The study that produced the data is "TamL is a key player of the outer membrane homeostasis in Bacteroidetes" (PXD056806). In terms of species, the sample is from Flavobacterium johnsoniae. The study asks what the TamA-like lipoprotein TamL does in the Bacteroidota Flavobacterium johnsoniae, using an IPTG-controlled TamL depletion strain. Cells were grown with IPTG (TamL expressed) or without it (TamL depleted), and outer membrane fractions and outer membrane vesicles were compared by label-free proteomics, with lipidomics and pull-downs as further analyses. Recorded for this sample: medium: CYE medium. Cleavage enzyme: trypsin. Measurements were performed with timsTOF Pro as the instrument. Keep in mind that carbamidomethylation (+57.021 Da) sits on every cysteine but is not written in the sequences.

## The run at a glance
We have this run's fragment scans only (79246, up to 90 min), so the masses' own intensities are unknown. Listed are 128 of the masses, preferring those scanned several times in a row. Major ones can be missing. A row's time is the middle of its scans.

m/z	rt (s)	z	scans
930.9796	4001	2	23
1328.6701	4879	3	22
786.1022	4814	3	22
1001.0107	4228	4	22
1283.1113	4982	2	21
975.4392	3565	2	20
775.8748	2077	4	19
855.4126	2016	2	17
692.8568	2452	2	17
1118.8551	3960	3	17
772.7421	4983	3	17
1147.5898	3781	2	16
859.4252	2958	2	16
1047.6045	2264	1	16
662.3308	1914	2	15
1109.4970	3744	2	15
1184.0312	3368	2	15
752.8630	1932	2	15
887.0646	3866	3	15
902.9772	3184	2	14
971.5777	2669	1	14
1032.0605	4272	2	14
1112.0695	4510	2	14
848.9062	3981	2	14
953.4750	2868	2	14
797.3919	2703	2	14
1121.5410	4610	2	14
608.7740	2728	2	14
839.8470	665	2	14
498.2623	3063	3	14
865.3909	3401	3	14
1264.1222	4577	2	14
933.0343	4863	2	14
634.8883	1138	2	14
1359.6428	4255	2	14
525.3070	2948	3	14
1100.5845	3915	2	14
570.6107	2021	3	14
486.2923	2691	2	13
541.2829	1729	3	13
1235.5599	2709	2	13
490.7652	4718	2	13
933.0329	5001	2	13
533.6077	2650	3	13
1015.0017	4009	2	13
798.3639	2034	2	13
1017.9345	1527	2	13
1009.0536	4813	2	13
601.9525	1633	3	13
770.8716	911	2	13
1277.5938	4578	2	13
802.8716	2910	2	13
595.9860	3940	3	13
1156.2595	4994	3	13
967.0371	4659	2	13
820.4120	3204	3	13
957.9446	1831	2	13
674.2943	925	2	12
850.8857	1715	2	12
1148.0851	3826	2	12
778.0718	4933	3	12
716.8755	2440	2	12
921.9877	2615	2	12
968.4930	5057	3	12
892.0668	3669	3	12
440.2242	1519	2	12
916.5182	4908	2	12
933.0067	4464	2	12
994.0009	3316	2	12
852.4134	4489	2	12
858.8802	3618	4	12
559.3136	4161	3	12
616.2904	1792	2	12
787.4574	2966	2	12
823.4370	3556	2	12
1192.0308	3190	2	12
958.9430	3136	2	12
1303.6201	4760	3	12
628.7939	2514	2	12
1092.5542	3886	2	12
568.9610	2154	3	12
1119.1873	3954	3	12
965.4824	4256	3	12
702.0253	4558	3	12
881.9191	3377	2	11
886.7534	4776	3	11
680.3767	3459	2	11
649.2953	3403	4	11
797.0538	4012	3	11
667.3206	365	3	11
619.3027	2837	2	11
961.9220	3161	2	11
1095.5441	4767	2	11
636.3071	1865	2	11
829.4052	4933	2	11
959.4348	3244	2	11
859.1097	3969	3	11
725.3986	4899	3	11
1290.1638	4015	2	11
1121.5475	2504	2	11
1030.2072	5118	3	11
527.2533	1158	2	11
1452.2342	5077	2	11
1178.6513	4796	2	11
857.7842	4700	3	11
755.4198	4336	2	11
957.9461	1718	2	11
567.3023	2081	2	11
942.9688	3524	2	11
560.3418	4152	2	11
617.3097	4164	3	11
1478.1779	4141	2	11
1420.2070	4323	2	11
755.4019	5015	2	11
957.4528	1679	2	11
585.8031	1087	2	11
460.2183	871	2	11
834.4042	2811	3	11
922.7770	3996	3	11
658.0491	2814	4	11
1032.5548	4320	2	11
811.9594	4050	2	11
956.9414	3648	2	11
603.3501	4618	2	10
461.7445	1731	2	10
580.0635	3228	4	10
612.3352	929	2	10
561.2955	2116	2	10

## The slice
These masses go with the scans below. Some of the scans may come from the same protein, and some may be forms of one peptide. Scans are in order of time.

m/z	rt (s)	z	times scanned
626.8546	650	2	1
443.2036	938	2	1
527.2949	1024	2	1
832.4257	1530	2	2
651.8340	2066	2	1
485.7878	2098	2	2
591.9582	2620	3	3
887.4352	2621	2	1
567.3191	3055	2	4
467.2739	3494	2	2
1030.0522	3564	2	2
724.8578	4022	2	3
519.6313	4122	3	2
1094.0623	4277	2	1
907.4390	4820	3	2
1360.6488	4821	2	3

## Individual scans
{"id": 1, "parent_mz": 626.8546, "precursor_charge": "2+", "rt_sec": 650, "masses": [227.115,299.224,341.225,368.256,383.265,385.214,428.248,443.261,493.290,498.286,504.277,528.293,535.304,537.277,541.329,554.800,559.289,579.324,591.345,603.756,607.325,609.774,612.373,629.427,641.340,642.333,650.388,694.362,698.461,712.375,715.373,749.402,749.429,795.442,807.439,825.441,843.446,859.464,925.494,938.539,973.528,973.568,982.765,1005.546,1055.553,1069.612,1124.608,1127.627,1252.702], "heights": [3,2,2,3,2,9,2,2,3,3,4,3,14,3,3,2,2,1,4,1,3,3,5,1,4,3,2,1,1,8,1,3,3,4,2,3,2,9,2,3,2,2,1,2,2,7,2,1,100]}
Proposed peptide: AKDLLAHGAATGK
Estimated confidence: secure, 99%
Competing matches: none
From: RND family efflux transporter, MFP subunit (SAMN05444388_11473, A0A1M5UNT3)
Fragment matches: 428.248: b4+, 504.277: y6+, 541.329: b5+, 591.345: y12++, 612.373: b6+, 641.340: y7+, 694.362: y8-H2O+, 712.375: y8+, 749.429: b7+, 807.439: y9-H2O+, 859.464: b9-H2O+, 938.539: y10+, 1252.702: prec+

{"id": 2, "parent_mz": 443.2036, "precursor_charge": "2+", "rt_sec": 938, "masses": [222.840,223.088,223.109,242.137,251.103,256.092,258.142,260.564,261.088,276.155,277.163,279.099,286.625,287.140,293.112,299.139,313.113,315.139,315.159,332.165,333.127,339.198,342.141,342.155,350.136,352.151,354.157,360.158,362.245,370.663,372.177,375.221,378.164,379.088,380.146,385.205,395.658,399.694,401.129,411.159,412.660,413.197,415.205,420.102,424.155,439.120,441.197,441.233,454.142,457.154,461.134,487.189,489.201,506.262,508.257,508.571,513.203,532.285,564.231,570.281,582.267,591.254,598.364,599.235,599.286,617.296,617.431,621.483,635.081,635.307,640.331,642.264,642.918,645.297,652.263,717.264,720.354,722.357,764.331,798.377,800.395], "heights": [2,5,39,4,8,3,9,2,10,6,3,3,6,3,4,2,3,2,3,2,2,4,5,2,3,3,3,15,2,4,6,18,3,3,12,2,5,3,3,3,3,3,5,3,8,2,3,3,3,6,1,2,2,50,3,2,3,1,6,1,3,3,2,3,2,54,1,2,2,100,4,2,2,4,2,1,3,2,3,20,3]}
Proposed peptide: SYEMVEK
Estimated confidence: secure, 98%
Competing matches: none
From: Cytochrome c oxidase, subunit III (Fjoh_1660, A5FJD2)
Fragment matches: 223.109: a2+, 251.103: b2+, 258.142: y2-H2O+, 261.088: int EM, 276.155: y2+, 293.112: int YE, 352.151: a3+, 360.158: int EMV, 375.221: y3+, 380.146: b3+, 399.694: y6++, 424.155: int YEM, 489.201: int EMVE, 506.262: y4+, 617.296: y5-H2O+, 635.307: y5+, 798.377: y6+

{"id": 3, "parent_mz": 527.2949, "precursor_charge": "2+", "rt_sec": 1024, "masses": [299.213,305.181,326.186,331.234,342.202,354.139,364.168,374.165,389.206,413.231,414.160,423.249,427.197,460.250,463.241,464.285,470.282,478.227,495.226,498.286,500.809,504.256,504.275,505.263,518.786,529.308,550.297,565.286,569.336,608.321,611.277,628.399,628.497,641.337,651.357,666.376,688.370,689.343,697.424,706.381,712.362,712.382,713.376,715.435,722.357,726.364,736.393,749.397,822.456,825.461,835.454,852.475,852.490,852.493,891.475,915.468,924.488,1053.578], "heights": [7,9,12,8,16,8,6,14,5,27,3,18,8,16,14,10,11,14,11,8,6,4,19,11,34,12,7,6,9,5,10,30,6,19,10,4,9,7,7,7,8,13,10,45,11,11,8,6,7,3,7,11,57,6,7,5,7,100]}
Against scan 1, the neutral mass is about 199.12 Da lighter. Recurring here: scan 1's y6+, y7+ and y8+. Shifted by that mass: that scan's b5+ to 342.202 (b3+ here), b7+ to 550.297 (b5+ here).
Proposed peptide: DLLAHGAATGK
Estimated confidence: probable, 90%
Competing matches: none
From: RND family efflux transporter, MFP subunit (SAMN05444388_11473, A0A1M5UNT3)
Fragment matches: 305.181: y3+, 342.202: b3+, 413.231: b4+, 504.275: y6+, 550.297: b5+, 641.337: y7+, 712.382: y8+, 749.397: b8+, 825.461: y9+

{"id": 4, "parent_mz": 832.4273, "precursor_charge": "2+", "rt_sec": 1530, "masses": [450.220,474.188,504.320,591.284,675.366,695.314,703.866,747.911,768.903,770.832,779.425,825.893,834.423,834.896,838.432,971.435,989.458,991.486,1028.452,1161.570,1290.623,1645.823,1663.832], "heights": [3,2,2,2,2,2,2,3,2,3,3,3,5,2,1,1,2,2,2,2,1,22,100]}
Proposed peptide: not identified

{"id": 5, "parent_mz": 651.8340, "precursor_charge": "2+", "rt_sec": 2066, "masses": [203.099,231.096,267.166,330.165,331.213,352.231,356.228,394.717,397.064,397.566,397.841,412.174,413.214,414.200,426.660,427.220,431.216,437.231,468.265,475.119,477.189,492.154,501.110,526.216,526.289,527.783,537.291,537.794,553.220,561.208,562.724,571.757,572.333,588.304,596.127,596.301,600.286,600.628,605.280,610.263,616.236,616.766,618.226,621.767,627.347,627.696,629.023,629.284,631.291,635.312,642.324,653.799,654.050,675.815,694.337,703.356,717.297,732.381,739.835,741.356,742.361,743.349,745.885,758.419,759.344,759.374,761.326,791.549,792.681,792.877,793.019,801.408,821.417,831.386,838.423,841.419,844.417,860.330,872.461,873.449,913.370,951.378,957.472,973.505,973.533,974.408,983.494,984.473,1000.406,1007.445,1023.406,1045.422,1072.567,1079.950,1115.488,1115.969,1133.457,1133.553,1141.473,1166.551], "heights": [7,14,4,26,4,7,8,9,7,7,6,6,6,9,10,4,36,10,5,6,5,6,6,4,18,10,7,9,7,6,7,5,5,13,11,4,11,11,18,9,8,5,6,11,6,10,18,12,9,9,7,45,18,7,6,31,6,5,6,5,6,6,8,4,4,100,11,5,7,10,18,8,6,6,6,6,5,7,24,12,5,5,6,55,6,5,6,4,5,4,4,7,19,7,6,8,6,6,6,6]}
Proposed peptide: TEVTIGNQIGDR
Estimated confidence: probable, 90%
Competing matches: none
From: RND family efflux transporter, MFP subunit (SAMN05444388_11473, A0A1M5UNT3)
Fragment matches: 203.099: a2+, 231.096: b2+, 330.165: b3+, 413.214: int IGNQ, 414.200: int QIGD, 431.216: b4+, 526.289: b5-H2O+, 527.783: y10-H2O++, 588.304: y5+, 741.356: y7-H2O+, 742.361: y7-NH3+, 759.374: y7+, 872.461: y8+, 973.505: y9+, 1072.567: y10+

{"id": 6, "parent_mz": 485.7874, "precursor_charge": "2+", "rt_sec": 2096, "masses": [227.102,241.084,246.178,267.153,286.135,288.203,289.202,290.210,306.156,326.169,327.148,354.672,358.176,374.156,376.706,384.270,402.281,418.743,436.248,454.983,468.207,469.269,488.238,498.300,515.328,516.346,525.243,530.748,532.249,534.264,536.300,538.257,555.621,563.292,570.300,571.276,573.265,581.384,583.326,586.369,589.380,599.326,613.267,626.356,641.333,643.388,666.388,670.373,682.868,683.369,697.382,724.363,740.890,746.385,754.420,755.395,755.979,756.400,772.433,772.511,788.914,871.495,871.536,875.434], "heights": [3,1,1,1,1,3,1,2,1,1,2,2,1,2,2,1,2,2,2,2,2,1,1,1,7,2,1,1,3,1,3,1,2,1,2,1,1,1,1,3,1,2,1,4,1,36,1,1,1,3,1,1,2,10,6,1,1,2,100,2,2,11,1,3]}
Proposed peptide: VVEGANLIR
Estimated confidence: secure, 99%
Competing matches: none
From: Cytochrome c oxidase, subunit III (Fjoh_1660, A5FJD2)
Fragment matches: 288.203: y2+, 436.248: y8++, 498.300: y4-NH3+, 515.328: y4+, 586.369: y5+, 626.356: y6-NH3+, 643.388: y6+, 683.369: b7+, 754.420: y7-H2O+, 755.395: y7-NH3+, 772.433: y7+, 871.495: y8+

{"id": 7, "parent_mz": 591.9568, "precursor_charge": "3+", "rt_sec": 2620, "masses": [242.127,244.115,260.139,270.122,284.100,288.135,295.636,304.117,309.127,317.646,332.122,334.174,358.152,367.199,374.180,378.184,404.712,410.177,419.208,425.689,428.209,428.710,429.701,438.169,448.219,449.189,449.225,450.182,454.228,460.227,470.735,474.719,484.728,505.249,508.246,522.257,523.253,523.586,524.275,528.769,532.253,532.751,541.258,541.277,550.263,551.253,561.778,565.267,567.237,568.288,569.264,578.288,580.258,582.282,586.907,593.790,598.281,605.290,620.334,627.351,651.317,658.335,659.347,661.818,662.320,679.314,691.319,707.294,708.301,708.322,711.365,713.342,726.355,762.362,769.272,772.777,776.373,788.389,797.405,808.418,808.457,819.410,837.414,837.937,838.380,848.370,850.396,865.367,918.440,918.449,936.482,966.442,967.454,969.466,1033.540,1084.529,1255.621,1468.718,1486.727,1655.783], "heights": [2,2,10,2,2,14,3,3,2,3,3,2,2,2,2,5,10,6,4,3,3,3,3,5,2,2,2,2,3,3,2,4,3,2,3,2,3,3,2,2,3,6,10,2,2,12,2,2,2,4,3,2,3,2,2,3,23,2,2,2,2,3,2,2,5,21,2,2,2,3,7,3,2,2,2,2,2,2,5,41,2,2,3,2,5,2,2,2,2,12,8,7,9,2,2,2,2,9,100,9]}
Proposed peptide: TWGGGHEIQPLGSSYGK
Estimated confidence: secure, 99%
Competing matches: none
From: Cytochrome c oxidase, subunit III (Fjoh_1660, A5FJD2)
Fragment matches: 260.139: a2+, 270.122: b2-H2O+, 288.135: b2+, 309.127: int GGGH, 358.152: int WGGG, 367.199: y3+, 404.712: y8++, 454.228: y4+, 460.227: y9-NH3++, 474.719: b9-H2O++, 523.253: y5-H2O+, 532.253: b10++, 541.258: y5+, 598.281: y6+, 605.290: int PLGSSY, 658.335: y12++, 707.294: b7-H2O+, 711.365: y7+, 808.418: y8+, 838.380: b8+, 936.482: y9+, 966.442: b9+, 1468.718: y15-H2O+, 1486.727: y15+, 1655.783: y16-NH3+

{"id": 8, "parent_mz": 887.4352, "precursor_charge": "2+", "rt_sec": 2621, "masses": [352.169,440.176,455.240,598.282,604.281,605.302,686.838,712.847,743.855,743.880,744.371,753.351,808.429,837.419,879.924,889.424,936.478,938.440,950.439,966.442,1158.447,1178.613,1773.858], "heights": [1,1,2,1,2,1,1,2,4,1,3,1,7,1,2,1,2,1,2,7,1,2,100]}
The same neutral mass as scan 7, at another charge and at about the same time. The peaks in common include scan 7's b9+, y6+, y8+ and y9+.
Proposed peptide: TWGGGHEIQPLGSSYGK
Estimated confidence: probable, 90%
Competing matches: none
From: Cytochrome c oxidase, subunit III (Fjoh_1660, A5FJD2)
Fragment matches: 598.282: y6+, 686.838: y13++, 743.880: y15++, 808.429: y8+, 936.478: y9+, 966.442: b9+, 1178.613: y11+, 1773.858: prec+

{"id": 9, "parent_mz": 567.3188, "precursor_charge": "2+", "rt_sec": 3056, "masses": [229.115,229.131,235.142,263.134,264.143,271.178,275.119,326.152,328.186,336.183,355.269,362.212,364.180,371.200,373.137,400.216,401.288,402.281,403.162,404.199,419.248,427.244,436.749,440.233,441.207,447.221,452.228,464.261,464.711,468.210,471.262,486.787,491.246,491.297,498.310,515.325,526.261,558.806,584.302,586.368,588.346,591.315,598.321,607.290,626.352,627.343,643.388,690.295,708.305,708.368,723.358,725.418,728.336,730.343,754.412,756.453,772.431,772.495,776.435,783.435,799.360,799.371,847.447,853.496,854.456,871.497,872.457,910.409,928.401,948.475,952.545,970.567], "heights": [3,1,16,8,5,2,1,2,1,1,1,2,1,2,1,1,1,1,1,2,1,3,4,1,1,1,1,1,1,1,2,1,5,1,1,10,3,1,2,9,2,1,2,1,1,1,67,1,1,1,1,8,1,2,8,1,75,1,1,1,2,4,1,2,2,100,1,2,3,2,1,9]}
Against scan 6, the neutral mass is about 163.06 Da heavier. Recurring here: scan 6's y4+, y5+, y6+, y7+ and y8+.
Proposed peptide: YVVEGANLIR
Estimated confidence: secure, 99%
Competing matches: none
From: Cytochrome c oxidase, subunit III (Fjoh_1660, A5FJD2)
Fragment matches: 235.142: a2+, 263.134: b2+, 271.178: y2-NH3+, 328.186: int VVE, 362.212: b3+, 401.288: y3+, 427.244: y8-H2O++, 491.246: b4+, 498.310: y4-NH3+, 515.325: y4+, 558.806: prec-NH3++, 586.368: y5+, 626.352: y6-NH3+, 643.388: y6+, 754.412: y7-H2O+, 772.431: y7+, 853.496: y8-H2O+, 871.497: y8+, 952.545: y9-H2O+, 970.567: y9+

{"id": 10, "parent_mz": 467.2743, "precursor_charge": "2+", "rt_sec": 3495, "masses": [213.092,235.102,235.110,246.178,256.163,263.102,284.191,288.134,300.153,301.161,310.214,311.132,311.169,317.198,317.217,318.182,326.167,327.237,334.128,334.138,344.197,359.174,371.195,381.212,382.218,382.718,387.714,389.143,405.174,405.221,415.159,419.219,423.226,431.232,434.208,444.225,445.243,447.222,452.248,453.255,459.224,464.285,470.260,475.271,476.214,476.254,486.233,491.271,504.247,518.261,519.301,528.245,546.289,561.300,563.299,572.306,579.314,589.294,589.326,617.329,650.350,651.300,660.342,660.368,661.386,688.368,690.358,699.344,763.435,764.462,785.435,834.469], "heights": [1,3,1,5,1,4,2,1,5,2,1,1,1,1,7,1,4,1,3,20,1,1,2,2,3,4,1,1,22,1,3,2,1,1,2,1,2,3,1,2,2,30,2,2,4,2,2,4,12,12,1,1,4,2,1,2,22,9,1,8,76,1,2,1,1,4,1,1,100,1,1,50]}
Proposed peptide: VALADFAVK
Estimated confidence: secure, 99%
Competing matches: none
From: Cytochrome c oxidase, subunit III (Fjoh_1660, A5FJD2)
Fragment matches: 246.178: y2+, 256.163: int ALA, 263.102: int DF, 300.153: int LAD, 317.217: y3+, 318.182: int FAV, 334.138: int ADF, 382.218: y7++, 405.174: int ADFA, 447.222: int LADF, 452.248: b5-H2O+, 464.285: y4+, 470.260: b5+, 561.300: y5-H2O+, 579.314: y5+, 617.329: b6+, 650.350: y6+, 660.368: a7+, 688.368: b7+, 763.435: y7+, 834.469: y8+

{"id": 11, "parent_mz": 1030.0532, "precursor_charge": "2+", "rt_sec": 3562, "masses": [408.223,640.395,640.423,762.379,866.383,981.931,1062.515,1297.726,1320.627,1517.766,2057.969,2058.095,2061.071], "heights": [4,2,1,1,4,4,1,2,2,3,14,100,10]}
Proposed peptide: LLISNVVEQDGKEPQFNK as its M+1 isotope
Estimated confidence: probable, 90%
Competing matches: none
From: Ppx/GppA phosphatase (SAMN05444388_1023, A0A1M6XVZ3)
Fragment matches: 408.223: y3+, 640.395: b6+, 762.379: y6+, 1062.515: y9+, 1517.766: y13+, 2058.095: prec+

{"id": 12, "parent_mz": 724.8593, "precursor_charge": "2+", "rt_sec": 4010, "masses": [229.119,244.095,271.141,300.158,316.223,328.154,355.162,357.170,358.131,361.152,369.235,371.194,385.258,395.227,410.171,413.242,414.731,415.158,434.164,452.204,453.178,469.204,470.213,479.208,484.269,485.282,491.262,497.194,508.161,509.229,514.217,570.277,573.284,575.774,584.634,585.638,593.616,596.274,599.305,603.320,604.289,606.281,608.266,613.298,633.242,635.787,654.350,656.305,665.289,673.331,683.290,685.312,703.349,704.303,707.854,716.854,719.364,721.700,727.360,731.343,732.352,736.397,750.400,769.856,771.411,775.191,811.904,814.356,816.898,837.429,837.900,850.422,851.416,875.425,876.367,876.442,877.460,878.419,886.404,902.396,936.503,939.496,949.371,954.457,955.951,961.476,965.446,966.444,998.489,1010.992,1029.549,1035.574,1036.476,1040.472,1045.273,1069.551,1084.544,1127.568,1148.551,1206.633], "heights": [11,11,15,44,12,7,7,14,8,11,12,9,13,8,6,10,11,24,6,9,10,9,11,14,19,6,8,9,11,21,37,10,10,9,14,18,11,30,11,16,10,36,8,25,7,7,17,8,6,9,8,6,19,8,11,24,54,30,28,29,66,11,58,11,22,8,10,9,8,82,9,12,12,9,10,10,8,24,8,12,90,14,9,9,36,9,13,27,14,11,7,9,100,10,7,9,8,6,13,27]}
Proposed peptide: IDAIADMIDQSTR
Estimated confidence: secure, 99%
Competing matches: none
From: RND family efflux transporter, MFP subunit (SAMN05444388_11473, A0A1M5UNT3)
Fragment matches: 229.119: b2+, 300.158: b3+, 395.227: b4-H2O+, 413.242: b4+, 484.269: b5+, 491.262: y4+, 599.305: b6+, 606.281: y5+, 719.364: y6+, 850.422: y7+, 965.446: y8+, 1036.476: y9+
Another precursor seems to contribute: NENGVVSFSMPIR (2+, m/z 725.36): 244.095: b2+, 385.258: y3+, 415.158: b4+, 613.298: b6+, 750.400: y6+, 837.429: y7+, 936.503: y8+, 1035.574: y9+, 1206.633: y11+

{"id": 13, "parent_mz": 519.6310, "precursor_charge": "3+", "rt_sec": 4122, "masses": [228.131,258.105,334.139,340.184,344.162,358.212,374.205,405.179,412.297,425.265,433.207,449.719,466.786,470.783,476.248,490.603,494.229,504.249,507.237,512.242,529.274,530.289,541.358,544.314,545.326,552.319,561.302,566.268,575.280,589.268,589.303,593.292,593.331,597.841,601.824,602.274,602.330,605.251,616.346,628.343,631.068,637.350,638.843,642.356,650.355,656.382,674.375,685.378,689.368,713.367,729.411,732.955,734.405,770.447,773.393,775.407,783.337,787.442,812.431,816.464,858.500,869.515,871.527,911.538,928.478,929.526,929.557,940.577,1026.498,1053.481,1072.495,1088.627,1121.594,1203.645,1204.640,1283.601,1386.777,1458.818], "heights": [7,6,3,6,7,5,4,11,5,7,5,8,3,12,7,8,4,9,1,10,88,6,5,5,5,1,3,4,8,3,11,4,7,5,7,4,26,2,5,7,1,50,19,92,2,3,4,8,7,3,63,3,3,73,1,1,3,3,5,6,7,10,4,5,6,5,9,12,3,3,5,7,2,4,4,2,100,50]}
Proposed peptide: VALADFAVKLPEQR
Estimated confidence: secure, 99%
Competing matches: none
From: Cytochrome c oxidase, subunit III (Fjoh_1660, A5FJD2)
Fragment matches: 334.139: int ADF, 405.179: int ADFA, 433.207: int DFAV, 470.783: y8++, 512.242: y4-NH3+, 529.274: y4+, 544.314: y9++, 601.824: y10++, 628.343: y11-H2O++, 637.350: y11++, 642.356: y5+, 685.378: y12-NH3++, 729.411: y13++, 770.447: y6+, 787.442: b8+, 869.515: y7+, 1386.777: y12+

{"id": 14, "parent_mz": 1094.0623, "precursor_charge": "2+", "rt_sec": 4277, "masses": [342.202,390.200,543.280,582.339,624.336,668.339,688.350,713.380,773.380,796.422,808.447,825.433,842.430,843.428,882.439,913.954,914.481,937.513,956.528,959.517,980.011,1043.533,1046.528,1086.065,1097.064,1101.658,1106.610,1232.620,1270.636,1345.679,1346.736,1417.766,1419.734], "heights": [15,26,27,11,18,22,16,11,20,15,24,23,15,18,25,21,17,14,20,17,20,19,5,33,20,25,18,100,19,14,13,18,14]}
Proposed peptide: DLLEAQTALSVEQTNLANEK
Estimated confidence: probable, 90%
Competing matches: none
From: RND family efflux transporter, MFP subunit (SAMN05444388_11473, A0A1M5UNT3)
Fragment matches: 342.202: b3+, 390.200: y3+, 688.350: y6+, 842.430: b8+, 937.513: b9-H2O+, 980.011: y18++, 1046.528: y9+, 1232.620: y11+, 1270.636: b12+, 1345.679: y12+

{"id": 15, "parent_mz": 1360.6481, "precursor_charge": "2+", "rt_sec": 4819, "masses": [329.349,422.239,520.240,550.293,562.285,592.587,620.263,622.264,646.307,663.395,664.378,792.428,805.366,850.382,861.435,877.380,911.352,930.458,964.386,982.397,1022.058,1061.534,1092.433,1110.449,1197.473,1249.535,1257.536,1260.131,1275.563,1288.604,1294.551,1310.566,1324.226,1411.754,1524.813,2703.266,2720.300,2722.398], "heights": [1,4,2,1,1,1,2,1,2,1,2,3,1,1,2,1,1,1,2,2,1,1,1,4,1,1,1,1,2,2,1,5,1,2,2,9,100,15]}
Proposed peptide: TTWFMEDAQSLPTYSVAEIQAGFK
Estimated confidence: probable, 90%
Competing matches: none
From: Cytochrome c oxidase, subunit III (Fjoh_1660, A5FJD2)
Fragment matches: 422.239: y4+, 550.293: y5+, 663.395: y6+, 792.428: y7+, 861.435: y16-NH3++, 911.352: b7+, 964.386: b8-H2O+, 982.397: b8+, 1092.433: b9-H2O+, 1110.449: b9+, 1197.473: b10+, 1310.566: b11+

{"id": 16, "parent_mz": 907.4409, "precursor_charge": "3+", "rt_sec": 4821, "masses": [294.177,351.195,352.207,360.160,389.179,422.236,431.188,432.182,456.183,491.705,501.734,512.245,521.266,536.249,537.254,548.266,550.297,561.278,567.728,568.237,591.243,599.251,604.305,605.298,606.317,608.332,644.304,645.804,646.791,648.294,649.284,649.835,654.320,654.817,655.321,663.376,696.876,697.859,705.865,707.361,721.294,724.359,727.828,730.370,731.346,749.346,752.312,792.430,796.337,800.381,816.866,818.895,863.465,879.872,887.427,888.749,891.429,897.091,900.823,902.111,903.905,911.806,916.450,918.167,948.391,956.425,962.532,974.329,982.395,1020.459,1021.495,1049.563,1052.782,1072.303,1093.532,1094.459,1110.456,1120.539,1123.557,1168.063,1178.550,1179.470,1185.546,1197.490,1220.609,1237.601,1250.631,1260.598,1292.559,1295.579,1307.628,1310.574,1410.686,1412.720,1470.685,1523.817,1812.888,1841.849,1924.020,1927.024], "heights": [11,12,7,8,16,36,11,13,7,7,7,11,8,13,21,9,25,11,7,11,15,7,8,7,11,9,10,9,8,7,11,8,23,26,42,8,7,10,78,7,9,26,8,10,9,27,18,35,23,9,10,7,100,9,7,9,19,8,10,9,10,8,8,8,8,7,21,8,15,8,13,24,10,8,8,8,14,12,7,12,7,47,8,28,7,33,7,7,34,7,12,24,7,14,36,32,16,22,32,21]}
The same neutral mass as scan 15, in a different charge state and at about the same time. Recurring here: scan 15's b8+, b9+, b10+, b11+, y4+, y5+ and y7+.
Proposed peptide: TTWFMEDAQSLPTYSVAEIQAGFK
Estimated confidence: secure, 99%
Competing matches: none
From: Cytochrome c oxidase, subunit III (Fjoh_1660, A5FJD2)
Fragment matches: 294.177: y2+, 389.179: b3+, 422.236: y4+, 536.249: b4+, 550.297: y5+, 649.284: b5-H2O+, 663.376: y6+, 705.865: y13++, 792.430: y7+, 796.337: b6+, 863.465: y8+, 962.532: y9+, 982.395: b8+, 1049.563: y10+, 1110.456: b9+, 1179.470: b10-H2O+, 1197.490: b10+, 1292.559: b11-H2O+, 1310.574: b11+, 1523.817: y14+
Another precursor seems to contribute: LYAQQWTEVQYPQETQYDLTGR (3+, m/z 906.43): 604.305: b5+, 724.359: y6+, 1307.628: y11+, 1470.685: y12+

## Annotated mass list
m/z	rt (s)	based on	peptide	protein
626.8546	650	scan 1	AKDLLAHGAATGK	RND family efflux transporter, MFP subunit (A0A1M5UNT3)
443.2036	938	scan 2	SYEMVEK	Cytochrome c oxidase, subunit III (A5FJD2)
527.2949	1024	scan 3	DLLAHGAATGK	RND family efflux transporter, MFP subunit (A0A1M5UNT3)
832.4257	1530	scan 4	unassigned	-
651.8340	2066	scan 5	TEVTIGNQIGDR	RND family efflux transporter, MFP subunit (A0A1M5UNT3)
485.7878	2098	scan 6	VVEGANLIR	Cytochrome c oxidase, subunit III (A5FJD2)
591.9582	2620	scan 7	TWGGGHEIQPLGSSYGK	Cytochrome c oxidase, subunit III (A5FJD2)
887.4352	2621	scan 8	TWGGGHEIQPLGSSYGK	Cytochrome c oxidase, subunit III (A5FJD2)
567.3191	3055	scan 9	YVVEGANLIR	Cytochrome c oxidase, subunit III (A5FJD2)
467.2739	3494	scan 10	VALADFAVK	Cytochrome c oxidase, subunit III (A5FJD2)
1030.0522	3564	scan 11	LLISNVVEQDGKEPQFNK as its M+1 isotope	Ppx/GppA phosphatase (A0A1M6XVZ3)
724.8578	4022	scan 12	IDAIADMIDQSTR	RND family efflux transporter, MFP subunit (A0A1M5UNT3)
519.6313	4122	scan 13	VALADFAVKLPEQR	Cytochrome c oxidase, subunit III (A5FJD2)
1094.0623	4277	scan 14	DLLEAQTALSVEQTNLANEK	RND family efflux transporter, MFP subunit (A0A1M5UNT3)
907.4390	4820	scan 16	TTWFMEDAQSLPTYSVAEIQAGFK	Cytochrome c oxidase, subunit III (A5FJD2)
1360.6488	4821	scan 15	TTWFMEDAQSLPTYSVAEIQAGFK	Cytochrome c oxidase, subunit III (A5FJD2)

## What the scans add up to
- Scans 1, 3, 5, 12 and 14: 5 peptides of RND family efflux transporter, MFP subunit (SAMN05444388_11473, A0A1M5UNT3). These scans cover residues 128-160, 224-236 and 297-308 of its 336 residues.
- Scans 2, 6, 7, 8, 9, 10, 13, 15 and 16: 7 peptides of Cytochrome c oxidase, subunit III (Fjoh_1660, A5FJD2). These scans cover residues 14-30, 165-178, 186-209, 244-253 and 300-306 of its 328 residues.